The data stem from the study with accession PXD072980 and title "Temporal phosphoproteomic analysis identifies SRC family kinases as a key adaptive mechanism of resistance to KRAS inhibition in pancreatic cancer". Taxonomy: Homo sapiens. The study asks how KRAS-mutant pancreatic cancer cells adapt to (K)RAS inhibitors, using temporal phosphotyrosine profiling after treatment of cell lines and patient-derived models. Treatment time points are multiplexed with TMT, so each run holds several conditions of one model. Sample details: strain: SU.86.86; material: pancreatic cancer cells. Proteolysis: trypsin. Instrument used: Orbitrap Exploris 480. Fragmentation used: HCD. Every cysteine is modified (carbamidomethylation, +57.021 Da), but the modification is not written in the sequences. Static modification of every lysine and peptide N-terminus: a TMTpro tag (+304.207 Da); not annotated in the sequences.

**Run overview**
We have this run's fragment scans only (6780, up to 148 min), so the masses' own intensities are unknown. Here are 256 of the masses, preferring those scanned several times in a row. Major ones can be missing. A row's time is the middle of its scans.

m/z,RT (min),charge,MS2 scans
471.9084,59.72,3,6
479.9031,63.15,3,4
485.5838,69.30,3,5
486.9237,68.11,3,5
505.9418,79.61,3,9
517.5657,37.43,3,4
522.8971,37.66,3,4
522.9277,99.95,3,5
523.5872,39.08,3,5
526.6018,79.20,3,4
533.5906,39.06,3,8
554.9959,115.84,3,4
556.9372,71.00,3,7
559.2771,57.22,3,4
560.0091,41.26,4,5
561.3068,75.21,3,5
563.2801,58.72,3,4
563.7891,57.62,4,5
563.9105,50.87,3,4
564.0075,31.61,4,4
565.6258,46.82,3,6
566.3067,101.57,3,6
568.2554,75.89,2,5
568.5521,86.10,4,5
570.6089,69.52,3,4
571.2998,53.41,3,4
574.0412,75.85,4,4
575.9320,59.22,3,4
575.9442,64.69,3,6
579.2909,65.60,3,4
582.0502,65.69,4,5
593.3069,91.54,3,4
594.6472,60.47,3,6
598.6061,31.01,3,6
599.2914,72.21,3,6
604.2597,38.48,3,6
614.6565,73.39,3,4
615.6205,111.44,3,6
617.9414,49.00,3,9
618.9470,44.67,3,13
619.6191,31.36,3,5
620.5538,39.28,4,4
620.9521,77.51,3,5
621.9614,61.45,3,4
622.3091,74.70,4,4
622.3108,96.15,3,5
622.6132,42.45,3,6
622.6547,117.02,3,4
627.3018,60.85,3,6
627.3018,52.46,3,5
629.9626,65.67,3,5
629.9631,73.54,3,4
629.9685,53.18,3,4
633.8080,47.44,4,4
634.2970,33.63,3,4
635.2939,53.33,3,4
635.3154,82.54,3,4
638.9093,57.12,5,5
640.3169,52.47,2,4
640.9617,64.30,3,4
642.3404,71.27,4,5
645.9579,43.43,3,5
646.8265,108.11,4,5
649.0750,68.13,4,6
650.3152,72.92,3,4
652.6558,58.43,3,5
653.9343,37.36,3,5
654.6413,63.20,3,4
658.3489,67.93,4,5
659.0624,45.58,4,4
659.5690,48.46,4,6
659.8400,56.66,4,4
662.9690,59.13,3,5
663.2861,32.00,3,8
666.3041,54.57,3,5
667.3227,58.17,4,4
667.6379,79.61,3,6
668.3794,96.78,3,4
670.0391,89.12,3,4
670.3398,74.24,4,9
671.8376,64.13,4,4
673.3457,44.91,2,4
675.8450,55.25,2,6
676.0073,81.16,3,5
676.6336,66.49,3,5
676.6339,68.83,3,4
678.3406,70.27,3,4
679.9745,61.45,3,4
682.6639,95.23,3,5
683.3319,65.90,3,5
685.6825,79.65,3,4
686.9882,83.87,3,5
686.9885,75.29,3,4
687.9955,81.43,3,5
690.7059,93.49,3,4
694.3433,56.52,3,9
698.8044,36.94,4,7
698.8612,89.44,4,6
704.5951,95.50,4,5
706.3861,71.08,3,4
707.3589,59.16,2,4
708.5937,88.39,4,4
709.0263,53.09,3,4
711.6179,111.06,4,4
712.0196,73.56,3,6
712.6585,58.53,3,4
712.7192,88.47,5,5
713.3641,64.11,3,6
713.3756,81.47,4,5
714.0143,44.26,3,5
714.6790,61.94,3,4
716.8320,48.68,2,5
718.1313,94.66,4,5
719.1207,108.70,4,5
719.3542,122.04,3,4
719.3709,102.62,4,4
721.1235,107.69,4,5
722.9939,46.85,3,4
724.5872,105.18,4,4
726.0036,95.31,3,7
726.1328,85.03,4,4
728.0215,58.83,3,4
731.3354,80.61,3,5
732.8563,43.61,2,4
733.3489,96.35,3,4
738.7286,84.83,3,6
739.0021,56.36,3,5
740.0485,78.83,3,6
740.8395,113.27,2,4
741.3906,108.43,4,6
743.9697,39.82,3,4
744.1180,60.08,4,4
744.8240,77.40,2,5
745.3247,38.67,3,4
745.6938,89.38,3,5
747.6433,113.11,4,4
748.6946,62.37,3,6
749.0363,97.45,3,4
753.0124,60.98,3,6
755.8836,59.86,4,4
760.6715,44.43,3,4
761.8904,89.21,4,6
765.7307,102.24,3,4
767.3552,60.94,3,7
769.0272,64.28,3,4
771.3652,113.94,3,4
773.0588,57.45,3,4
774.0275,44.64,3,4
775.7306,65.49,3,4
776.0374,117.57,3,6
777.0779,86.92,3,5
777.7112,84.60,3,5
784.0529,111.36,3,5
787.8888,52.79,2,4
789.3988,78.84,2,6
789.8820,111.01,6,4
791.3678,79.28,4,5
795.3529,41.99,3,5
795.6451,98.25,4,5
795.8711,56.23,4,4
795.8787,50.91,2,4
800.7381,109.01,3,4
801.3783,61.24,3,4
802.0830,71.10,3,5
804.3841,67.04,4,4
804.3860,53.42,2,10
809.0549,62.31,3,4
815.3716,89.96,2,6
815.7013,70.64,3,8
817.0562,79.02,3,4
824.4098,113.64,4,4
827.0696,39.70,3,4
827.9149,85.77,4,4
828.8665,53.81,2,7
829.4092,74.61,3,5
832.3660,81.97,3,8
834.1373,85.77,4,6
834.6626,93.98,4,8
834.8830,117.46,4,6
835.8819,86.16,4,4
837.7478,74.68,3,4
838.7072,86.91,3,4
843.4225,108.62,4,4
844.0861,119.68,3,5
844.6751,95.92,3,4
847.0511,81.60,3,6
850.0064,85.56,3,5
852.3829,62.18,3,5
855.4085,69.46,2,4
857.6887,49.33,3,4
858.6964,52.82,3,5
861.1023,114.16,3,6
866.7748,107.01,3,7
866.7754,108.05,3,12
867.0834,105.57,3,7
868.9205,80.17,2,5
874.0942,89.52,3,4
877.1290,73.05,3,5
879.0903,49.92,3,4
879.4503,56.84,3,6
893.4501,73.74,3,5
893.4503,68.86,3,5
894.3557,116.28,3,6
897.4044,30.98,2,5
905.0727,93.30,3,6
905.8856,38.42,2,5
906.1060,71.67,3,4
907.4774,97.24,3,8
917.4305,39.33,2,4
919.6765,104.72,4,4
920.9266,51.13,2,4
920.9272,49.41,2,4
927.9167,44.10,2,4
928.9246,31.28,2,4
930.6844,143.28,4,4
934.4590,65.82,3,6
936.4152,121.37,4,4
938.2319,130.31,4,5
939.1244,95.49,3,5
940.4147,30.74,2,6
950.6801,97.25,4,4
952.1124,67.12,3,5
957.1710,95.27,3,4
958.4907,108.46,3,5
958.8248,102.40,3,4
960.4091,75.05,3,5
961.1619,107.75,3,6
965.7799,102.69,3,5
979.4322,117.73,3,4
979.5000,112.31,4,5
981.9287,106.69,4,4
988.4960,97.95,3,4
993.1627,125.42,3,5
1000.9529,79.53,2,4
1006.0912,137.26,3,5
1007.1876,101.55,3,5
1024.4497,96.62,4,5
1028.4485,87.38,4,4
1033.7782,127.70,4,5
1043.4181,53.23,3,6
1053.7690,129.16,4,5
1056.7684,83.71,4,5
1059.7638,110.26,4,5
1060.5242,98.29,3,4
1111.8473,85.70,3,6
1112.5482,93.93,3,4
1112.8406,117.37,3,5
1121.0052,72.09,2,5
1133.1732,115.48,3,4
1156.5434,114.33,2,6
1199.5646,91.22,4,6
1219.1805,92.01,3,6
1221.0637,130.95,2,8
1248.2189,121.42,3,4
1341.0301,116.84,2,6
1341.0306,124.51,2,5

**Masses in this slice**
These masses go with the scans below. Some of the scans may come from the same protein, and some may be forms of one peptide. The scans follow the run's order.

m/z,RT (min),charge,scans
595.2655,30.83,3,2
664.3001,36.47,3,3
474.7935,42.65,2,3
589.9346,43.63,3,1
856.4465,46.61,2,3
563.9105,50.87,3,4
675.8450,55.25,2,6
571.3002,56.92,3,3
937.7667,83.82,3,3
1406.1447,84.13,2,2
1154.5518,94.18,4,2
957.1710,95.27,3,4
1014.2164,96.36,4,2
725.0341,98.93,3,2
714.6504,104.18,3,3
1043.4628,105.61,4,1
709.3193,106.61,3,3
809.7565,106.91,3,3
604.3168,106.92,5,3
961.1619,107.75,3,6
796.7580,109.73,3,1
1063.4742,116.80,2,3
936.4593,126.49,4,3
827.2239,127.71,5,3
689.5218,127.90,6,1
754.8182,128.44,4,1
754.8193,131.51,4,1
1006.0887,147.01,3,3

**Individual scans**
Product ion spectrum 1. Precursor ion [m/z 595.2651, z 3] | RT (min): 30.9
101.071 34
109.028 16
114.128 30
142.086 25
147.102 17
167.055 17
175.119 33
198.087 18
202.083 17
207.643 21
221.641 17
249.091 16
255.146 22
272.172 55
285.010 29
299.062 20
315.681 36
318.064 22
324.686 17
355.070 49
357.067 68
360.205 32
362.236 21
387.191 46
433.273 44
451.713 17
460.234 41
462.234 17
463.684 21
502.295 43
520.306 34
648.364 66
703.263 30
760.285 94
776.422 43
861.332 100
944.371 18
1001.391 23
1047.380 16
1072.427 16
Peaks accounted for:
* 101.071 = immonium Q
* 175.119 = y1
* 249.091 = M(ox)T internal
* 255.146 = y2-NH3
* 272.172 = y2
* 362.236 = b1
* 433.273 = b2
* 460.234 = y4
* 502.295 = b3-H2O
* 520.306 = b3
* 648.364 = b4
* 703.263 = y5
* 760.285 = y6
* 776.422 = b6
* 861.332 = y7
* 944.371 = y8-CH4SO
* 1001.391 = y9-CH4SO
* 1047.380 = y9-H2O
* 1072.427 = y10-CH4SO
Matches:
  GASQAGM(ox)TGY(ph)GMPR (confident)
From: Transgelin-2 (TAGLN2, P37802) (or a close relative)

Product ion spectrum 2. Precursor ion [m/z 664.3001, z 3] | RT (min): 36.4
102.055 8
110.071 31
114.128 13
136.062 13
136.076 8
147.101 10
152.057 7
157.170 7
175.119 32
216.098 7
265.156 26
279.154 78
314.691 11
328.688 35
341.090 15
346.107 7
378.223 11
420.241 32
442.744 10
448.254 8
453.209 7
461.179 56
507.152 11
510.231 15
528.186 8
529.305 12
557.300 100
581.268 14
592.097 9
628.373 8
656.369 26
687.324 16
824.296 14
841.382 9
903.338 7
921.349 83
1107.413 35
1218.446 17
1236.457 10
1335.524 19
Peaks accounted for:
* 102.055 = immonium E
* 110.071 = immonium H
* 136.076 = immonium Y
* 175.119 = y1
* 279.154 = b2++
* 328.688 = b3++
* 341.090 = PY(ph) internal
* 378.223 = b4++
* 420.241 = b1
* 442.744 = b5++
* 453.209 = y3
* 461.179 = y7++
* 510.231 = y4
* 529.305 = a2
* 557.300 = b2
* 581.268 = y5
* 628.373 = a3
* 656.369 = b3
* 824.296 = y6
* 903.338 = y7-H2O
* 921.349 = y7
* 1107.413 = y9
* 1218.446 = y10-H2O
* 1236.457 = y10
* 1335.524 = y11
Matches:
  DHVVEGEPY(ph)AGYDR (confident)
From: Glycosaminoglycan xylosylkinase (FAM20B, O75063)

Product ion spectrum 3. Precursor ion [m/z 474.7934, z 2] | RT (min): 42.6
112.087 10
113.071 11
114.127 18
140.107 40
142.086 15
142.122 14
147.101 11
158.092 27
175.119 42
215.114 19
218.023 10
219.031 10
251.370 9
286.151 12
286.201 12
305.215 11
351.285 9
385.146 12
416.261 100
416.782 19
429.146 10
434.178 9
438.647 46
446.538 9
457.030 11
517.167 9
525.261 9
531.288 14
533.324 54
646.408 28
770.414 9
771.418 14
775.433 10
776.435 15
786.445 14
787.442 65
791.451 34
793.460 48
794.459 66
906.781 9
Peaks accounted for: nothing assigned
Matches: unidentified

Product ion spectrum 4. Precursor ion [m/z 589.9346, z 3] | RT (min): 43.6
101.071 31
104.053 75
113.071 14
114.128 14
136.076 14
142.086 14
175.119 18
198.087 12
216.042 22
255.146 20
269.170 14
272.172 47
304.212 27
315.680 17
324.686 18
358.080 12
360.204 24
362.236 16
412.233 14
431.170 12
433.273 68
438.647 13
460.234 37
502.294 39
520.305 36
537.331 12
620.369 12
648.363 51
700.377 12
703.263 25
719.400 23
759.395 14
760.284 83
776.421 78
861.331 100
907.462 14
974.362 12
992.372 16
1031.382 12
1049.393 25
Against scan 1, the neutral mass is about 15.99 Da lighter. Recurring here: scan 1's b4, b6, y1, y2, y4, y5, y6 and y7.
Peaks accounted for:
* 101.071 = immonium Q
* 104.053 = immonium M
* 136.076 = immonium Y
* 175.119 = y1
* 216.042 = immonium Y(ph)
* 255.146 = y2-NH3
* 272.172 = y2
* 358.080 = GY(ph)G internal
* 362.236 = b1
* 431.170 = y7++
* 433.273 = b2
* 460.234 = y4
* 502.294 = b3-H2O
* 520.305 = b3
* 620.369 = a4
* 648.363 = b4
* 703.263 = y5
* 719.400 = b5
* 759.395 = b6-NH3
* 760.284 = y6
* 776.421 = b6
* 861.331 = y7
* 907.462 = b7
* 974.362 = y8-H2O
* 992.372 = y8
* 1031.382 = y9-H2O
* 1049.393 = y9
Matches:
  GASQAGMTGY(ph)GMPR (confident)
From: Transgelin-2 (TAGLN2, P37802) (or a close relative)

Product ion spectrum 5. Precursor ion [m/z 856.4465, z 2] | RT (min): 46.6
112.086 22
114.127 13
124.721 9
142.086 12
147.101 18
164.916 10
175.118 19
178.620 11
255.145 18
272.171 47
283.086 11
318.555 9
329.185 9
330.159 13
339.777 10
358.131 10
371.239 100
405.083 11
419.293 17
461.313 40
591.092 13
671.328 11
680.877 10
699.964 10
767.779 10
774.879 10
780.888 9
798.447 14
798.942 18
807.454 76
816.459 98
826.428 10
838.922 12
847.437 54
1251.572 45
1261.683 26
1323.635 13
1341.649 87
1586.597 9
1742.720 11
Peaks accounted for:
* 112.086 = immonium R-NH3
* 175.118 = y1
* 255.145 = y2-NH3
* 272.171 = y2
* 371.239 = y3
* 461.313 = b1
* 671.328 = b9++
* 807.454 = prec-H3PO4++
* 847.437 = prec-H2O++
* 1251.572 = y11
* 1323.635 = b9-H2O
* 1341.649 = b9
Matches:
  RPGPGTLY(ph)DVPR (probable)
From: Breast cancer anti-estrogen resistance protein 1 (BCAR1, P56945)

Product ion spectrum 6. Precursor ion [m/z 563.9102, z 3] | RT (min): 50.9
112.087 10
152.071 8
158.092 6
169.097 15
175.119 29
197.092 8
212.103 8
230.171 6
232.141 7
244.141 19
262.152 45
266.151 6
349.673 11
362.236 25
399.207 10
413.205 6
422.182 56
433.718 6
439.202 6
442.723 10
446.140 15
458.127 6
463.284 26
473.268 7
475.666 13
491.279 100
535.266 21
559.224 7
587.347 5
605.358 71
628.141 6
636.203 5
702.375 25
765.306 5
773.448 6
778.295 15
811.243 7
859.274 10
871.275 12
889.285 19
Peaks accounted for:
* 112.087 = immonium R-NH3
* 158.092 = y1-NH3
* 175.119 = y1
* 244.141 = y2-H2O
* 262.152 = y2
* 362.236 = b1
* 463.284 = a2
* 473.268 = b2-H2O
* 491.279 = b2
Matches:
  GEYLMDY(ph)DGSR (unlikely)
  GEY(ph)LMDYDGSR (unlikely)
The peaks do not settle the modification site.
From: Zinc finger translocation-associated protein (ZFTA, C9JLR9), if the peptide is right

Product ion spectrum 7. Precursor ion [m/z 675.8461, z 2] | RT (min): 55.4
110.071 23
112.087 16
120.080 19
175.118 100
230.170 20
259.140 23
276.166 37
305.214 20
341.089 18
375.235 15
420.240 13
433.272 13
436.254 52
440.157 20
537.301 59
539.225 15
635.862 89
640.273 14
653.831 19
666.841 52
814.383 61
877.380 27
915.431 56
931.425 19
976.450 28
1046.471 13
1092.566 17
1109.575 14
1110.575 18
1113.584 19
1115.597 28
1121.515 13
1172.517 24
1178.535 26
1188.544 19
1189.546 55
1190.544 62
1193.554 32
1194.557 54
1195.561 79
Peaks accounted for:
* 112.087 = immonium R-NH3
* 175.118 = y1
* 259.140 = y2-NH3
* 276.166 = y2
* 305.214 = tag ion
* 375.235 = y3
* 436.254 = b1
* 440.157 = PY(ph)V internal
* 537.301 = b2
* 539.225 = PY(ph)VV internal
* 640.273 = PY(ph)VVT internal
* 666.841 = prec-H2O++
* 814.383 = y6
* 877.380 = b4
* 915.431 = y7
* 976.450 = b5
Matches:
  MTPY(ph)VVTR (confident)
From: Mitogen-activated protein kinase 8 (MAPK8, P45983) (or a close relative)

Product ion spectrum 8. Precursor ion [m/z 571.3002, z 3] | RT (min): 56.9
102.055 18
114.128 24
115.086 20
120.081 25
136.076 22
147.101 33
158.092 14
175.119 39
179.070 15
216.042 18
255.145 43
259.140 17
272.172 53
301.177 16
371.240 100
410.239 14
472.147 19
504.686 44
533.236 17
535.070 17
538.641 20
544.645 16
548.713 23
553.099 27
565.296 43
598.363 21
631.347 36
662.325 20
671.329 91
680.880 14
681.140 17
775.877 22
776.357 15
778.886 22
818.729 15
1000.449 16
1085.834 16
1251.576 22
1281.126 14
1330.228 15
Same neutral mass as scan 5, at another charge, but 10 min later. The peaks in common include scan 5's b9++, y1, y2, y3 and y11.
Peaks accounted for:
* 136.076 = immonium Y
* 158.092 = y1-NH3
* 175.119 = y1
* 216.042 = immonium Y(ph)
* 255.145 = y2-NH3
* 272.172 = y2
* 371.240 = y3
* 472.147 = LY(ph)D internal
* 538.641 = prec-H3PO4+++
* 565.296 = prec-H2O+++
* 598.363 = b3-NH3
* 662.325 = b9-H2O++
* 671.329 = b9++
* 1000.449 = y8
* 1251.576 = y11
Matches:
  RPGPGTLY(ph)DVPR (probable)
From: Breast cancer anti-estrogen resistance protein 1 (BCAR1, P56945)

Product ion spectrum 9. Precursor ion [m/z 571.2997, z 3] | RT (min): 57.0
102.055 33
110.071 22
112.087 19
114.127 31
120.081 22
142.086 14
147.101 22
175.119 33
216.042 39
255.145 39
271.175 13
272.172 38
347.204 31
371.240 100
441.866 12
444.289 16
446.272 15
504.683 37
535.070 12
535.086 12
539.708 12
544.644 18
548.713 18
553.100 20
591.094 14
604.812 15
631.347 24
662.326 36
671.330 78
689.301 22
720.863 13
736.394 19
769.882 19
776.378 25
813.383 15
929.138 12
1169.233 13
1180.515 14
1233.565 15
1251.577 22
Same neutral mass as scan 5, at another charge, but 10 min later. Shared peaks include that scan's b9++, y1, y2, y3 and y11.
Peaks accounted for:
* 112.087 = immonium R-NH3
* 175.119 = y1
* 216.042 = immonium Y(ph)
* 255.145 = y2-NH3
* 271.175 = b2-NH3++
* 272.172 = y2
* 371.240 = y3
* 604.812 = b8-H2O++
* 662.326 = b9-H2O++
* 671.330 = b9++
* 720.863 = b10++
* 1233.565 = y11-H2O
* 1251.577 = y11
Matches:
  RPGPGTLY(ph)DVPR (probable)
From: Breast cancer anti-estrogen resistance protein 1 (BCAR1, P56945)

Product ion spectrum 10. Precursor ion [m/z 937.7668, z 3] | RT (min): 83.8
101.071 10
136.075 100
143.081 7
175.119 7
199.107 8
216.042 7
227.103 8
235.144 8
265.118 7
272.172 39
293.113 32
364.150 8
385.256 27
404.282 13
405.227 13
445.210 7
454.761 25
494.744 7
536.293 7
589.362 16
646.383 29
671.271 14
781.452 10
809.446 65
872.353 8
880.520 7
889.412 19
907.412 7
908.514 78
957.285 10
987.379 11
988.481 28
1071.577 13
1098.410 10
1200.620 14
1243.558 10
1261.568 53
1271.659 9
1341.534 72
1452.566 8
Peaks accounted for:
* 101.071 = immonium Q
* 136.075 = immonium Y
* 143.081 = AA internal
* 175.119 = y1
* 199.107 = PE-CO internal
* 216.042 = immonium Y(ph)
* 227.103 = PE internal
* 265.118 = YE-CO internal
* 272.172 = y2
* 293.113 = YE internal
* 364.150 = YEA internal
* 385.256 = y3
* 404.282 = b1
* 589.362 = b3
* 646.383 = b4
* 671.271 = y10++
* 781.452 = a5
* 809.446 = b5
* 872.353 = y6
* 880.520 = a6
* 908.514 = b6
* 987.379 = y7
* 1071.577 = b7
* 1098.410 = y8-NH3
* 1200.620 = b8
* 1271.659 = b9
* 1341.534 = y10
* 1452.566 = y11-NH3
Matches:
  VGQGYVYEAAQPEQDEY(ph)DIPR (confident)
From: Breast cancer anti-estrogen resistance protein 1 (BCAR1, P56945)

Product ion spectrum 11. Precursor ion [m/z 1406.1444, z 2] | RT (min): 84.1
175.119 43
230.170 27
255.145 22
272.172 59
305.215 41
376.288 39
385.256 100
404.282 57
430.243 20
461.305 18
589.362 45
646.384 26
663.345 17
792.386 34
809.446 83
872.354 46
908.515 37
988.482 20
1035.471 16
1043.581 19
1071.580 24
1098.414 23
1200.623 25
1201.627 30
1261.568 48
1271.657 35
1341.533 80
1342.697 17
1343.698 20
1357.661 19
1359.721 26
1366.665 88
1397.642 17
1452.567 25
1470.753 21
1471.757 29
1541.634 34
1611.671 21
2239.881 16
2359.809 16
Same neutral mass as scan 10, in a different charge state and at about the same time. Recurring here: scan 10's b7, b8, b9, y1, y2, y3, y6 and y10.
Peaks accounted for:
* 175.119 = y1
* 255.145 = y2-NH3
* 272.172 = y2
* 305.215 = tag ion
* 376.288 = a1
* 385.256 = y3
* 404.282 = b1
* 461.305 = b2
* 589.362 = b3
* 646.384 = b4
* 809.446 = b5
* 872.354 = y6
* 908.515 = b6
* 1043.581 = a7
* 1071.580 = b7
* 1098.414 = y8-NH3
* 1200.623 = b8
* 1201.627 = b8 13C
* 1271.657 = b9
* 1341.533 = y10
* 1342.697 = b10
* 1343.698 = b10 13C
* 1397.642 = prec-NH3++
* 1452.567 = y11-NH3
* 1470.753 = b11
* 1471.757 = b11 13C
* 1611.671 = y13
Matches:
  VGQGYVYEAAQPEQDEY(ph)DIPR (confident)
From: Breast cancer anti-estrogen resistance protein 1 (BCAR1, P56945)

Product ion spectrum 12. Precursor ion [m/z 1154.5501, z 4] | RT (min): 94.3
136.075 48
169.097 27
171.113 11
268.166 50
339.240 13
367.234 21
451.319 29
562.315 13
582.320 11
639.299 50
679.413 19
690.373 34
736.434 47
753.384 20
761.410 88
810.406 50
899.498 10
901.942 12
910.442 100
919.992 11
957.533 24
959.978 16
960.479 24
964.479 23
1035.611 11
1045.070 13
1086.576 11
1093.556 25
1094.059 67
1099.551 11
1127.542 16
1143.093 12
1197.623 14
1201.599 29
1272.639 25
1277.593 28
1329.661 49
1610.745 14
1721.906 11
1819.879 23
Peaks accounted for:
* 136.075 = immonium Y
* 169.097 = AP internal
* 171.113 = AV internal
* 268.166 = APV internal
* 367.234 = VPAV internal
* 451.319 = y1
* 562.315 = b2
* 690.373 = b3
* 761.410 = b4
* 910.442 = y12++
* 957.533 = b6
* 959.978 = y13++
* 960.479 = y13++ 13C
* 1035.611 = y6
* 1086.576 = b7
* 1093.556 = y16++
* 1143.093 = y17++
* 1201.599 = b8
* 1272.639 = b9
* 1329.661 = b10
* 1819.879 = y12
Matches:
  QEQAPVEDAGPTGANEDDSDVPAVVPLSEY(ph)DAVEREK (likely)
  QEQAPVEDAGPTGANEDDSDVPAVVPLS(ph)EYDAVEREK (unlikely)
The peaks do not settle the modification site.
From: A-kinase anchor protein 12 (AKAP12, Q02952)

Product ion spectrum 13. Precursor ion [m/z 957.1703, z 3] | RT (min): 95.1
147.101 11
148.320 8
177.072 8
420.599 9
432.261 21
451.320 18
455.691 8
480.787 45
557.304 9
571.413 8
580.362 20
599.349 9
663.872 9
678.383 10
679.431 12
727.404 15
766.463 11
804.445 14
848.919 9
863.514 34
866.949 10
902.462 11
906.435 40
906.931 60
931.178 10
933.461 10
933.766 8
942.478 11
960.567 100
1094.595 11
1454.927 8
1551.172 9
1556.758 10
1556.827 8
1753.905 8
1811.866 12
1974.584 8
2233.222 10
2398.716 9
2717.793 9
Peaks accounted for:
* 432.261 = y5++
* 451.320 = y1
* 480.787 = y6++
* 580.362 = y2
* 679.431 = y3
* 766.463 = y4
* 863.514 = y5
* 960.567 = y6
* 1094.595 = b8-NH3
Matches:
  GPNGRDPLLEVY(ph)DVPPSVEK (probable)
From: Breast cancer anti-estrogen resistance protein 1 (BCAR1, P56945)

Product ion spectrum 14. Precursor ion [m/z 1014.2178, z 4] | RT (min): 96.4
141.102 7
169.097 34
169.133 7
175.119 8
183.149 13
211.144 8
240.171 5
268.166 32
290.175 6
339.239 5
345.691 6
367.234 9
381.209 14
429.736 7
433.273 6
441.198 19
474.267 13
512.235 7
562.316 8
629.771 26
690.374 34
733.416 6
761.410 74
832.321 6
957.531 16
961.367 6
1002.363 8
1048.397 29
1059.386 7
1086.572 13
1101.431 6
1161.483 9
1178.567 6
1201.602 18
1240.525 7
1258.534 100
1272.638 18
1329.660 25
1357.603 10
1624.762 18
Peaks accounted for:
* 141.102 = AP-CO internal
* 169.097 = AP internal
* 175.119 = y1
* 183.149 = PL-CO internal
* 211.144 = PL internal
* 268.166 = APV internal
* 367.234 = VPAV internal
* 433.273 = b1
* 441.198 = PVED internal
* 474.267 = y4
* 512.235 = PVEDA internal
* 562.316 = b2
* 629.771 = y10++
* 690.374 = b3
* 733.416 = a4
* 761.410 = b4
* 832.321 = y6
* 957.531 = b6
* 961.367 = y7
* 1048.397 = y8
* 1086.572 = b7
* 1161.483 = y9
* 1201.602 = b8
* 1240.525 = y10-H2O
* 1258.534 = y10
* 1272.638 = b9
* 1329.660 = b10
* 1357.603 = y11
* 1624.762 = y14
Matches:
  QEQAPVEDAGPTGANEDDSDVPAVVPLSEY(ph)DAVER (confident)
From: A-kinase anchor protein 12 (AKAP12, Q02952)

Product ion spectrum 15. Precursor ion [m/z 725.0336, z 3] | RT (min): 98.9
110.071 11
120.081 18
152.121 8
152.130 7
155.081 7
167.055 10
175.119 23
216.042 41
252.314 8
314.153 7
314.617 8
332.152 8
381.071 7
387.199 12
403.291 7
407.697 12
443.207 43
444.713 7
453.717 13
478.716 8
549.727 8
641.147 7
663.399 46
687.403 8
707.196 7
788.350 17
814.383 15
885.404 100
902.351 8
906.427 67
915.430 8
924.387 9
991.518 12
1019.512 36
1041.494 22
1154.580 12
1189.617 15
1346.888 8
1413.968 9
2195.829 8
Peaks accounted for:
* 155.081 = PG internal
* 175.119 = y1
* 216.042 = immonium Y(ph)
* 387.199 = y3
* 443.207 = y8++
* 663.399 = b4
* 788.350 = y7
* 885.404 = y8
* 906.427 = b5
* 991.518 = a6
* 1019.512 = b6
* 1041.494 = y10
* 1154.580 = y11
* 1189.617 = b8
Matches:
  LSSAY(ph)LLGVPGSEQPDR (confident)
From: Arf-GAP with Rho-GAP domain, ANK repeat and PH domain-containing protein 1 (ARAP1, Q96P48)

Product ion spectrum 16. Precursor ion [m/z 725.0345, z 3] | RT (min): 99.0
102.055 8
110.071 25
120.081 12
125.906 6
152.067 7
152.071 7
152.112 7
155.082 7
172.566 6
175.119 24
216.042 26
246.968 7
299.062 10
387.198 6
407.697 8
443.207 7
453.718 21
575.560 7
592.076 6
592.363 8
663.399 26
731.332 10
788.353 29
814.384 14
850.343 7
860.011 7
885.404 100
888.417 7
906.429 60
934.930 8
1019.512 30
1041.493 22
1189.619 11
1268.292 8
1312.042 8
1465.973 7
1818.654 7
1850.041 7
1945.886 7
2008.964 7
Same precursor as scan 15 and at about the same time. Shared peaks include that scan's b6, b8, y1, y3, y7, y8, y8++ and y10.
Peaks accounted for:
* 102.055 = immonium E
* 155.082 = PG internal
* 175.119 = y1
* 216.042 = immonium Y(ph)
* 387.198 = y3
* 443.207 = y8++
* 592.363 = b3
* 663.399 = b4
* 731.332 = y6
* 788.353 = y7
* 885.404 = y8
* 888.417 = b5-H2O
* 906.429 = b5
* 1019.512 = b6
* 1041.493 = y10
* 1189.619 = b8
Matches:
  LSSAY(ph)LLGVPGSEQPDR (confident)
From: Arf-GAP with Rho-GAP domain, ANK repeat and PH domain-containing protein 1 (ARAP1, Q96P48)

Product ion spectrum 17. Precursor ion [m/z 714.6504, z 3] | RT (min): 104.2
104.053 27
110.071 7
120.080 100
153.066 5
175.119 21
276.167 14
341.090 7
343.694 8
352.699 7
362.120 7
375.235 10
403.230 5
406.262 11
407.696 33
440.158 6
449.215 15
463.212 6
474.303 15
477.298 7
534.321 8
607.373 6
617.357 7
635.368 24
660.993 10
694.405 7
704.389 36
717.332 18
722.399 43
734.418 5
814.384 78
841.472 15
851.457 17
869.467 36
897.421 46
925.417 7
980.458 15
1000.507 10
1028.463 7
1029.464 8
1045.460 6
Against scan 7, the neutral mass is about 791.25 Da heavier. Shared peaks include scan 7's y1, y2, y3 and y6.
Peaks accounted for:
* 104.053 = immonium M
* 120.080 = immonium F
* 175.119 = y1
* 276.167 = y2
* 341.090 = PY(ph) internal
* 375.235 = y3
* 406.262 = b1
* 407.696 = y6++
* 440.158 = PY(ph)V internal
* 449.215 = y7-H3PO4++
* 474.303 = y4
* 477.298 = b2
* 534.321 = b3
* 607.373 = a4
* 617.357 = b4-H2O
* 635.368 = b4
* 694.405 = a5
* 704.389 = b5-H2O
* 717.332 = y5
* 722.399 = b5
* 814.384 = y6
* 841.472 = a6
* 851.457 = b6-H2O
* 869.467 = b6
* 897.421 = y7-H3PO4
* 1000.507 = b7
Matches:
  TAGTSFMM(ox)T(ph)PY(ph)VVTR (likely)
  TAGTSFM(ox)MT(ph)PY(ph)VVTR (unlikely)
The peaks do not settle the modification site.
From: Mitogen-activated protein kinase 8 (MAPK8, P45983) (or a close relative)

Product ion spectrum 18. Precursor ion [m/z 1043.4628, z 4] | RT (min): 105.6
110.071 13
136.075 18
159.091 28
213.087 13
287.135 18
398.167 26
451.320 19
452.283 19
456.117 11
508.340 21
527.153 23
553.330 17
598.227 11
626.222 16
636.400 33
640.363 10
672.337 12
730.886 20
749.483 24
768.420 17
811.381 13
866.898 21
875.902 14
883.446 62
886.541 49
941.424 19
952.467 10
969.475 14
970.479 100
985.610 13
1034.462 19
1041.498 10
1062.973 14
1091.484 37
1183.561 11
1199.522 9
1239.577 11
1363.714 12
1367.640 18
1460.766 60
Peaks accounted for:
* 110.071 = immonium H
* 136.075 = immonium Y
* 159.091 = immonium W
* 213.087 = PD internal
* 398.167 = PDGQ internal
* 451.320 = y1
* 452.283 = b1
* 508.340 = y2
* 553.330 = b2
* 636.400 = y3
* 640.363 = b3
* 672.337 = y8++
* 749.483 = y4
* 768.420 = b4
* 811.381 = y10++
* 866.898 = y11-H2O++
* 875.902 = y11++
* 883.446 = b5
* 886.541 = y5
* 941.424 = y12++
* 952.467 = b6-H2O
* 970.479 = b6
* 985.610 = y6
* 1034.462 = y13++
* 1062.973 = y14++
* 1091.484 = y15++
* 1199.522 = y17++
* 1239.577 = b9
* 1367.640 = b10
Matches:
  FTSQDSPDGQYENSEGGWMEDYDY(ph)VHLQGK (possible)
  FTSQDSPDGQYENSEGGWMEDY(ph)DYVHLQGK (possible)
The peaks do not settle the modification site.
From: Breast cancer anti-estrogen resistance protein 1 (BCAR1, P56945)

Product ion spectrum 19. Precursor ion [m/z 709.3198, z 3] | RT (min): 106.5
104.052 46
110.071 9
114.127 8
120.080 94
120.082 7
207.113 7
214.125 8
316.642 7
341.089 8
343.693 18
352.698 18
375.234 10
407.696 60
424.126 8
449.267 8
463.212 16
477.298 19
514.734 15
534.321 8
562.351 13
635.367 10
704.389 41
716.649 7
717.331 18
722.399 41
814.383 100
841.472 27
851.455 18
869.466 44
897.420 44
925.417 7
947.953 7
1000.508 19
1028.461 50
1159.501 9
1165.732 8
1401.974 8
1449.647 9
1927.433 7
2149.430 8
Peaks accounted for:
* 104.052 = immonium M
* 120.080 = immonium F
* 341.089 = PY(ph) internal
* 375.234 = y3
* 407.696 = y6++
* 477.298 = b2
* 514.734 = y8-H3PO4++
* 534.321 = b3
* 635.367 = b4
* 704.389 = b5-H2O
* 717.331 = y5
* 722.399 = b5
* 814.383 = y6
* 841.472 = a6
* 851.455 = b6-H2O
* 869.466 = b6
* 897.420 = y7-H3PO4
* 1000.508 = b7
* 1028.461 = y8-H3PO4
* 1159.501 = y9-H3PO4
Matches:
  TAGTSFMMT(ph)PY(ph)VVTR (confident)
From: Mitogen-activated protein kinase 8 (MAPK8, P45983) (or a close relative)

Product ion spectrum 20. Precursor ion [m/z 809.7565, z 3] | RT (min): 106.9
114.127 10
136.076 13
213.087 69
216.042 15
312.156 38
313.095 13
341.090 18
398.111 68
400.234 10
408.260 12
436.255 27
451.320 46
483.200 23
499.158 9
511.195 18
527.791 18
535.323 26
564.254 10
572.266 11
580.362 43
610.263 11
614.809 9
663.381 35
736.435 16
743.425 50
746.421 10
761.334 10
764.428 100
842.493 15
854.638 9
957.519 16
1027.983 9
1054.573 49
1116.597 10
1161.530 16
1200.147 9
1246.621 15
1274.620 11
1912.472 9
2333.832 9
Peaks accounted for:
* 136.076 = immonium Y
* 213.087 = PD internal
* 216.042 = immonium Y(ph)
* 312.156 = VPD internal
* 313.095 = PY(ph)-CO internal
* 341.090 = PY(ph) internal
* 398.111 = PY(ph)G internal
* 408.260 = a1
* 436.255 = b1
* 451.320 = y1
* 499.158 = TPY(ph)G internal
* 511.195 = PY(ph)GI internal
* 527.791 = y6++
* 535.323 = b2
* 580.362 = y2
* 610.263 = PY(ph)GIV internal
* 663.381 = b3
* 736.435 = a4
* 743.425 = y3
* 746.421 = b4-H2O
* 764.428 = b4
* 842.493 = y4
* 957.519 = y5
* 1054.573 = y6
* 1161.530 = b7
* 1246.621 = a8
* 1274.620 = b8
Matches:
  MVQTPY(ph)GIVPDVYEK (confident)
From: Dual specificity protein phosphatase 14 (DUSP14, O95147)

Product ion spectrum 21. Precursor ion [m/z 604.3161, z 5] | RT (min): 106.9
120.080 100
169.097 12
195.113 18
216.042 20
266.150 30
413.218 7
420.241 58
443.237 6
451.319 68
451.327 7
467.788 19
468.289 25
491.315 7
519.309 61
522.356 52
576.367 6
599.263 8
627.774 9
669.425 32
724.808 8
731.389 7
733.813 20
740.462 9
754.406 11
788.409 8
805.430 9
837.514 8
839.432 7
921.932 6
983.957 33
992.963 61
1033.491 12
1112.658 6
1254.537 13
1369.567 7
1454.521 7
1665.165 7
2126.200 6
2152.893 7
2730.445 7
Peaks accounted for:
* 120.080 = immonium F
* 169.097 = PA internal
* 195.113 = PP internal
* 216.042 = immonium Y(ph)
* 266.150 = PPA internal
* 413.218 = PPAF internal
* 420.241 = b1
* 451.319 = y1
* 467.788 = y6++
* 491.315 = a2
* 519.309 = b2
* 522.356 = y2
* 669.425 = y3
* 731.389 = b4
* 740.462 = y4
* 754.406 = b11-H2O++
* 788.409 = b5
* 805.430 = b12-NH3++
* 837.514 = y5
* 983.957 = b14-H2O++
* 992.963 = b14++
* 1033.491 = b15-H2O++
Matches:
  DVPDGPLLREETY(ph)DVPPAFAK (probable)
From: Breast cancer anti-estrogen resistance protein 1 (BCAR1, P56945)

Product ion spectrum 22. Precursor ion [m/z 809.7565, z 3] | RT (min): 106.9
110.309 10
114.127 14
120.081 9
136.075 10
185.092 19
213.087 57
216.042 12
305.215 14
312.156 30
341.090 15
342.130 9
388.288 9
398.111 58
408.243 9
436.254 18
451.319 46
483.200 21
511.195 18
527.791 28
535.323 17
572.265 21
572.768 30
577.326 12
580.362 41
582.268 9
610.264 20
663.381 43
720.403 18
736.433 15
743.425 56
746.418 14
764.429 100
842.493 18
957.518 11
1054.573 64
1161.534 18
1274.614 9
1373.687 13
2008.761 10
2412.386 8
The same precursor as scan 20 and at about the same time. Recurring here: that scan's b8, y1, y2, y3, y4, y5, y6 and y6++.
Peaks accounted for:
* 136.075 = immonium Y
* 185.092 = PD-CO internal
* 213.087 = PD internal
* 216.042 = immonium Y(ph)
* 305.215 = tag ion
* 312.156 = VPD internal
* 341.090 = PY(ph) internal
* 398.111 = PY(ph)G internal
* 436.254 = b1
* 451.319 = y1
* 511.195 = PY(ph)GI internal
* 527.791 = y6++
* 535.323 = b2
* 577.326 = y7++
* 580.362 = y2
* 610.264 = PY(ph)GIV internal
* 663.381 = b3
* 736.433 = a4
* 743.425 = y3
* 746.418 = b4-H2O
* 764.429 = b4
* 842.493 = y4
* 957.518 = y5
* 1054.573 = y6
* 1161.534 = b7
* 1274.614 = b8
* 1373.687 = b9
Matches:
  MVQTPY(ph)GIVPDVYEK (confident)
From: Dual specificity protein phosphatase 14 (DUSP14, O95147)

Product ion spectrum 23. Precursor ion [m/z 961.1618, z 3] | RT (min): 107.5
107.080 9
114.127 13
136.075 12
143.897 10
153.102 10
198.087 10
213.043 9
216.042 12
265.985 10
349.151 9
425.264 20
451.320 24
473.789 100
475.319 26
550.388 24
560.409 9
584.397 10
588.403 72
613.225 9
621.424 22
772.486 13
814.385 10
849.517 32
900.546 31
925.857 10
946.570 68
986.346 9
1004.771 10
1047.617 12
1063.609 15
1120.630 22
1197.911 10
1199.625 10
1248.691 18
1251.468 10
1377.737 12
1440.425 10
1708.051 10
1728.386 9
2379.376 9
Peaks accounted for:
* 136.075 = immonium Y
* 216.042 = immonium Y(ph)
* 349.151 = QYG internal
* 425.264 = y5++
* 451.320 = y1
* 473.789 = y6++
* 475.319 = b2
* 550.388 = y2
* 560.409 = a3
* 588.403 = b3
* 621.424 = y3
* 772.486 = b5
* 849.517 = y5
* 900.546 = b6
* 946.570 = y6
* 1047.617 = y7
* 1063.609 = b7
* 1120.630 = b8
* 1248.691 = b9
* 1377.737 = b10
Matches:
  GLLPSQYGQEVY(ph)DTPPMAVK (confident)
From: Breast cancer anti-estrogen resistance protein 1 (BCAR1, P56945)

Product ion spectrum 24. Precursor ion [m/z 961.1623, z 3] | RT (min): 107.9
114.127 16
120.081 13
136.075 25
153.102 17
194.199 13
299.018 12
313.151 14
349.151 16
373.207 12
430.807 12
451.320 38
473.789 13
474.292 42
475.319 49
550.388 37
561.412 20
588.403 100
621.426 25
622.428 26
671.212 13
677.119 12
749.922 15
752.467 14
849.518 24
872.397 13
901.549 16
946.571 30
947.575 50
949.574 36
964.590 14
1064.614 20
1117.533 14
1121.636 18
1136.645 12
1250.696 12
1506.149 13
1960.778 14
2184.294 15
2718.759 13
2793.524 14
Same precursor as scan 23 and at about the same time. A modification may sit on another residue here, which would move the fragments between the two sites. Shared peaks include scan 23's b2, b3, y1, y2, y3, y5, y6 and y6++.
Peaks accounted for:
* 136.075 = immonium Y
* 313.151 = PSQ internal
* 451.320 = y1
* 473.789 = y6++
* 475.319 = b2
* 550.388 = y2
* 588.403 = b3
* 621.426 = y3
* 752.467 = y4
* 849.518 = y5
* 946.571 = y6
Matches:
  GLLPSQY(ph)GQEVYDTPPMAVK (likely)
  GLLPSQYGQEVYDT(ph)PPMAVK (unlikely)
  GLLPS(ph)QYGQEVYDTPPMAVK (unlikely)
  GLLPSQYGQEVY(ph)DTPPMAVK (unlikely)
The peaks do not settle the modification site.
From: Breast cancer anti-estrogen resistance protein 1 (BCAR1, P56945)

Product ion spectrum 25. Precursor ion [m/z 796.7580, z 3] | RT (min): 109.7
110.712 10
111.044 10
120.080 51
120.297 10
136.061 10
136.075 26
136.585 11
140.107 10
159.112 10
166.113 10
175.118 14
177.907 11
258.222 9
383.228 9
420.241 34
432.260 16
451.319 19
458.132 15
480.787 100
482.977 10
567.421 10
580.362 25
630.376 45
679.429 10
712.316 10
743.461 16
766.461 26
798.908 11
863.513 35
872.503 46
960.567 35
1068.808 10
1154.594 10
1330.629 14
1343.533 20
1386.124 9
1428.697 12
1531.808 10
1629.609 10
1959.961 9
Relative to scan 13, this peptide measures about 481.24 Da lighter. Recurring here: scan 13's y1, y2, y3, y4, y5, y5++, y6 and y6++.
Peaks accounted for:
* 136.075 = immonium Y
* 420.241 = b1
* 432.260 = y5++
* 451.319 = y1
* 458.132 = VY(ph)D internal
* 480.787 = y6++
* 580.362 = y2
* 630.376 = b3
* 679.429 = y3
* 743.461 = b4
* 766.461 = y4
* 863.513 = y5
* 872.503 = b5
* 960.567 = y6
* 1428.697 = b9
Matches:
  DPLLEVY(ph)DVPPSVEK (confident)
From: Breast cancer anti-estrogen resistance protein 1 (BCAR1, P56945)

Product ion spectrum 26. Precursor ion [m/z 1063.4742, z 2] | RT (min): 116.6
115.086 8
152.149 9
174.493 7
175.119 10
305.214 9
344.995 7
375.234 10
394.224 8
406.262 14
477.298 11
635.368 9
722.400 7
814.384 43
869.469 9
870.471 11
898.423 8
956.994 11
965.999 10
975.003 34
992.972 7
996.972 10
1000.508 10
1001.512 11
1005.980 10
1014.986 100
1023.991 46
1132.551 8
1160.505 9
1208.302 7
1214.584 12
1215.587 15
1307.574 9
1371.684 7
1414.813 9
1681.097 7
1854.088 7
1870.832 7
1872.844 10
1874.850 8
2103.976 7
Same neutral mass as scan 19, at another charge, but 10 min later. Recurring here: scan 19's b2, b4, b5, b6, b7, y3 and y6.
Peaks accounted for:
* 175.119 = y1
* 305.214 = tag ion
* 375.234 = y3
* 406.262 = b1
* 477.298 = b2
* 635.368 = b4
* 722.400 = b5
* 814.384 = y6
* 869.469 = b6
* 1000.508 = b7
* 1001.512 = b7 13C
* 1214.584 = b9-H3PO4
* 1215.587 = b9-H3PO4 13C
Matches:
  TAGTSFMMT(ph)PY(ph)VVTR (confident)
From: Mitogen-activated protein kinase 8 (MAPK8, P45983) (or a close relative)

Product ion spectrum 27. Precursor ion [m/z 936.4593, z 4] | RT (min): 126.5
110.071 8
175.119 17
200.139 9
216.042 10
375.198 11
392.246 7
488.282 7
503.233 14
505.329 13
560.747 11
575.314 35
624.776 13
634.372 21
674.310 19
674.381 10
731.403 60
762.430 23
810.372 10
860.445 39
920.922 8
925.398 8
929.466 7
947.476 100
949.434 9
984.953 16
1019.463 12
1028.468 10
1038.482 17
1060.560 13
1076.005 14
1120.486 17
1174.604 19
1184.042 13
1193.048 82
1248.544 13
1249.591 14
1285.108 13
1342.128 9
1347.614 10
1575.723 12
Peaks accounted for:
* 110.071 = immonium H
* 175.119 = y1
* 216.042 = immonium Y(ph)
* 375.198 = y3
* 392.246 = b1
* 488.282 = y4
* 505.329 = b2
* 575.314 = y5
* 634.372 = b3
* 674.381 = y6
* 731.403 = y7
* 762.430 = b4
* 810.372 = y30++++
* 860.445 = y8
* 920.922 = b13++
* 929.466 = y9-H2O
* 947.476 = y9
* 949.434 = b14++
* 984.953 = b15++
* 1019.463 = b16-H2O++
* 1028.468 = b16++
* 1060.560 = y10
* 1076.005 = b17-H2O++
* 1120.486 = b6
* 1174.604 = y11
* 1184.042 = b19-H2O++
* 1193.048 = b19++
* 1248.544 = b7
* 1249.591 = b20++
* 1285.108 = b21++
* 1342.128 = b22++
* 1347.614 = b8
* 1575.723 = b10
Matches:
  SLEQY(ph)DQVLDGAHGASLTDLANLSEGVSLAER (confident)
From: Epidermal growth factor receptor substrate 15-like 1 (EPS15L1, Q9UBC2)

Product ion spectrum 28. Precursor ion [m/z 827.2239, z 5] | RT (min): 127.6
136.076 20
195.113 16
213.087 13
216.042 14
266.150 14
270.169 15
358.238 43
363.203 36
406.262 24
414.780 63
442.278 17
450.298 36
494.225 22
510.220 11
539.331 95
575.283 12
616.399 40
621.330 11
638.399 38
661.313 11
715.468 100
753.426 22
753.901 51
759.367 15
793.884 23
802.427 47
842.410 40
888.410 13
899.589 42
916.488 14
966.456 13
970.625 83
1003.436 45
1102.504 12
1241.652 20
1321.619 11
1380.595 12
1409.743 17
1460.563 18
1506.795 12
Peaks accounted for:
* 136.076 = immonium Y
* 195.113 = PP internal
* 213.087 = PD internal
* 216.042 = immonium Y(ph)
* 266.150 = APP internal
* 270.169 = y5++
* 363.203 = APPP internal
* 406.262 = b1
* 442.278 = y4
* 494.225 = PPPDS internal
* 510.220 = PPAED internal
* 539.331 = y5
* 575.283 = PPPAPD internal
* 616.399 = b3
* 621.330 = y11++
* 638.399 = y6
* 715.468 = b4
* 753.426 = y7
* 753.901 = y14++
* 802.427 = y15++
* 899.589 = b6
* 916.488 = y8
* 970.625 = b7
* 1241.652 = y11
* 1409.743 = y13
* 1506.795 = y14
Matches:
  TPLVLAAPPPDSPPAEDVY(ph)DVPPPAPDLYDVPPGLR (likely)
  TPLVLAAPPPDS(ph)PPAEDVYDVPPPAPDLYDVPPGLR (unlikely)
The peaks do not settle the modification site.
From: Breast cancer anti-estrogen resistance protein 1 (BCAR1, P56945)

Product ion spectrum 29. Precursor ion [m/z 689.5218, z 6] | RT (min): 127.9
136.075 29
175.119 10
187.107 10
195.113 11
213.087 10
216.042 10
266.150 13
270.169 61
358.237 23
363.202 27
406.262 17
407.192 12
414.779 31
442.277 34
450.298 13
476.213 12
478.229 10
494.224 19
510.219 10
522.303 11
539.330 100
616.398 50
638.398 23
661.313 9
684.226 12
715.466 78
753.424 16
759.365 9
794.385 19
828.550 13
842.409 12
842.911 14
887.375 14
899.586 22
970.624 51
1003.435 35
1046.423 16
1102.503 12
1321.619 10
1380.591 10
Peaks accounted for:
* 136.075 = immonium Y
* 175.119 = y1
* 195.113 = PP internal
* 213.087 = PD internal
* 216.042 = immonium Y(ph)
* 266.150 = APP internal
* 270.169 = y5++
* 363.202 = APPP internal
* 406.262 = b1
* 407.192 = PPPD internal
* 442.277 = y4
* 478.229 = PPAPD internal
* 494.224 = PPPDS internal
* 510.219 = PPAED internal
* 522.303 = y5-NH3
* 539.330 = y5
* 616.398 = b3
* 638.398 = y6
* 661.313 = y11++
* 684.226 = PDLY(ph)D internal
* 715.466 = b4
* 753.424 = y7
* 828.550 = b5
* 842.409 = y15++
* 842.911 = y15++ 13C
* 899.586 = b6
* 970.624 = b7
* 1321.619 = y11
Matches:
  TPLVLAAPPPDSPPAEDVYDVPPPAPDLY(ph)DVPPGLR (probable)
From: Breast cancer anti-estrogen resistance protein 1 (BCAR1, P56945)

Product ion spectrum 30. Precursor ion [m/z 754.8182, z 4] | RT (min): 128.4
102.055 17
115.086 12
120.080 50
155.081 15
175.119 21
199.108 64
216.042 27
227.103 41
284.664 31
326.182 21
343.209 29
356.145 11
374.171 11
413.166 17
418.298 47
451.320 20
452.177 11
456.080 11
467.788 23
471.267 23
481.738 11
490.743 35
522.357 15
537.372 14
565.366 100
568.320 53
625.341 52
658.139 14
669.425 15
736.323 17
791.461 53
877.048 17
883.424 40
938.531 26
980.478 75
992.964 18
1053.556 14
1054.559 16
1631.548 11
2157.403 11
Peaks accounted for:
* 102.055 = immonium E
* 120.080 = immonium F
* 155.081 = GP internal
* 175.119 = y1
* 199.108 = PE-CO internal
* 216.042 = immonium Y(ph)
* 227.103 = PE internal
* 284.664 = y6++
* 326.182 = y3-NH3
* 343.209 = y3
* 356.145 = PEE internal
* 374.171 = FPE internal
* 413.166 = PEEG internal
* 418.298 = b1
* 471.267 = y5
* 481.738 = y10-H2O++
* 490.743 = y10++
* 537.372 = a2
* 565.366 = b2
* 568.320 = y6
* 625.341 = y7
* 791.461 = b4
* 883.424 = y9
* 938.531 = b5
* 980.478 = y10
* 1053.556 = b6
* 1054.559 = b6 13C
Matches:
  LFPEFDDS(ph)DY(ph)DEVPEEGPGAPAR (confident)
From: Arf-GAP with Rho-GAP domain, ANK repeat and PH domain-containing protein 1 (ARAP1, Q96P48)

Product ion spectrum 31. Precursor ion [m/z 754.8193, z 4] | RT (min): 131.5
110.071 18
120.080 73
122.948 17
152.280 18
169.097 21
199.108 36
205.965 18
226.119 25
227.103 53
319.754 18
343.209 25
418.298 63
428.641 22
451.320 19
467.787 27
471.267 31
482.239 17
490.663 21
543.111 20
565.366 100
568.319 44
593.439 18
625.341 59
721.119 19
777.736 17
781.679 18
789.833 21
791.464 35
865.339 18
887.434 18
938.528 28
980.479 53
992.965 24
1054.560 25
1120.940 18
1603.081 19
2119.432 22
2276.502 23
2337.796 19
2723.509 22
Same precursor as scan 30, but 3 min later. The peaks in common include that scan's b2, b4, b5, y3, y5, y6, y7 and y10.
Peaks accounted for:
* 120.080 = immonium F
* 169.097 = AP internal
* 199.108 = PE-CO internal
* 226.119 = PGA internal
* 227.103 = PE internal
* 343.209 = y3
* 418.298 = b1
* 471.267 = y5
* 565.366 = b2
* 568.319 = y6
* 625.341 = y7
* 791.464 = b4
* 938.528 = b5
* 980.479 = y10
* 2337.796 = y20-NH3
Matches:
  LFPEFDDS(ph)DY(ph)DEVPEEGPGAPAR (probable)
From: Arf-GAP with Rho-GAP domain, ANK repeat and PH domain-containing protein 1 (ARAP1, Q96P48)

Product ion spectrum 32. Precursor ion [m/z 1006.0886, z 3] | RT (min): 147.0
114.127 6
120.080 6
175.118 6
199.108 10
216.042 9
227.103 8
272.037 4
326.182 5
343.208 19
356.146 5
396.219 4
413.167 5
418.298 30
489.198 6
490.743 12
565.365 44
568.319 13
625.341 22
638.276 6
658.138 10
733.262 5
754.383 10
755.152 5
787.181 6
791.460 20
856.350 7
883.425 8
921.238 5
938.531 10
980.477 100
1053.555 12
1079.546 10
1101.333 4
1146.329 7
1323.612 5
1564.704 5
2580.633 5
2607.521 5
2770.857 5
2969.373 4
The same neutral mass as scan 30, in a different charge state, but 19 min later. Recurring here: that scan's b6, y1, y3, y6, y7, y9, y10 and y10++.
Peaks accounted for:
* 120.080 = immonium F
* 175.118 = y1
* 199.108 = PE-CO internal
* 216.042 = immonium Y(ph)
* 227.103 = PE internal
* 326.182 = y3-NH3
* 343.208 = y3
* 356.146 = PEE internal
* 413.167 = PEEG internal
* 418.298 = b1
* 489.198 = PEFD internal
* 490.743 = y10++
* 565.365 = b2
* 568.319 = y6
* 625.341 = y7
* 754.383 = y8
* 791.460 = b4
* 883.425 = y9
* 938.531 = b5
* 980.477 = y10
* 1053.555 = b6
* 1079.546 = y11
* 1323.612 = y13
Matches:
  LFPEFDDS(ph)DY(ph)DEVPEEGPGAPAR (confident)
From: Arf-GAP with Rho-GAP domain, ANK repeat and PH domain-containing protein 1 (ARAP1, Q96P48)

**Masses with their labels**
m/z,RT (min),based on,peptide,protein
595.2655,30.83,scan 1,GASQAGM(ox)TGY(ph)GMPR,TAGLN2 (or a close relative)
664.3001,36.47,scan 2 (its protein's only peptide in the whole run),DHVVEGEPY(ph)AGYDR,FAM20B (rests on one peptide)
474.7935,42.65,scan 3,unknown,-
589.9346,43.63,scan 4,GASQAGMTGY(ph)GMPR,TAGLN2 (or a close relative)
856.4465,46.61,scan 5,RPGPGTLY(ph)DVPR,BCAR1
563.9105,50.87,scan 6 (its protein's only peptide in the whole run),GEYLMDY(ph)DGSR (only a guess),"ZFTA, if the peptide is right (rests on one peptide)"
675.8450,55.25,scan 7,MTPY(ph)VVTR,MAPK8 (or a close relative)
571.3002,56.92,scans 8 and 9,RPGPGTLY(ph)DVPR,BCAR1
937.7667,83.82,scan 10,VGQGYVYEAAQPEQDEY(ph)DIPR,BCAR1
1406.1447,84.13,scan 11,VGQGYVYEAAQPEQDEY(ph)DIPR,BCAR1
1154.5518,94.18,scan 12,QEQAPVEDAGPTGANEDDSDVPAVVPLSEY(ph)DAVEREK (site uncertain),AKAP12
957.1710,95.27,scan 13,GPNGRDPLLEVY(ph)DVPPSVEK,BCAR1
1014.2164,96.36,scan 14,QEQAPVEDAGPTGANEDDSDVPAVVPLSEY(ph)DAVER,AKAP12
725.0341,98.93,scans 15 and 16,LSSAY(ph)LLGVPGSEQPDR,ARAP1
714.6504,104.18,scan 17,TAGTSFMM(ox)T(ph)PY(ph)VVTR (site uncertain),MAPK8 (or a close relative)
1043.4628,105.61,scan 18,FTSQDSPDGQYENSEGGWMEDYDY(ph)VHLQGK (site uncertain),BCAR1
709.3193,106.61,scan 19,TAGTSFMMT(ph)PY(ph)VVTR,MAPK8 (or a close relative)
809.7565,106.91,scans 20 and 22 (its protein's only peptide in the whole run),MVQTPY(ph)GIVPDVYEK,DUSP14 (rests on one peptide)
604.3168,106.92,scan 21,DVPDGPLLREETY(ph)DVPPAFAK,BCAR1
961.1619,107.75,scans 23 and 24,GLLPSQYGQEVY(ph)DTPPMAVK,BCAR1
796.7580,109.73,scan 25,DPLLEVY(ph)DVPPSVEK,BCAR1
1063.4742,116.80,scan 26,TAGTSFMMT(ph)PY(ph)VVTR,MAPK8 (or a close relative)
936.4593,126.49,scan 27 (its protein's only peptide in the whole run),SLEQY(ph)DQVLDGAHGASLTDLANLSEGVSLAER,EPS15L1 (rests on one peptide)
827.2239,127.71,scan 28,TPLVLAAPPPDSPPAEDVY(ph)DVPPPAPDLYDVPPGLR (site uncertain),BCAR1
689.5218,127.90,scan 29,TPLVLAAPPPDSPPAEDVYDVPPPAPDLY(ph)DVPPGLR,BCAR1
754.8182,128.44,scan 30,LFPEFDDS(ph)DY(ph)DEVPEEGPGAPAR,ARAP1
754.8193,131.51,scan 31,LFPEFDDS(ph)DY(ph)DEVPEEGPGAPAR,ARAP1
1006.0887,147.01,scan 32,LFPEFDDS(ph)DY(ph)DEVPEEGPGAPAR,ARAP1

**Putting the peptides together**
- Scans 5, 8, 9, 10, 11, 13, 18, 21, 23, 24, 25, 28 and 29: 8 peptides of Breast cancer anti-estrogen resistance protein 1 (BCAR1, P56945). These scans cover residues 218-238, 256-295, 315-335, 344-391 and 643-672 of its 870 residues.
- Scans 7, 17, 19 and 26: 2 peptides of Mitogen-activated protein kinase 8 (MAPK8, P45983). These scans cover residues 175-189 of its 427 residues. Each could also come from a close relative.
- Scans 12 and 14: 2 peptides of A-kinase anchor protein 12 (AKAP12, Q02952). These scans cover residues 823-859 of its 1782 residues.
- Scans 15, 16, 30, 31 and 32: 2 peptides of Arf-GAP with Rho-GAP domain, ANK repeat and PH domain-containing protein 1 (ARAP1, Q96P48). These scans cover residues 222-244 and 427-443 of its 1450 residues.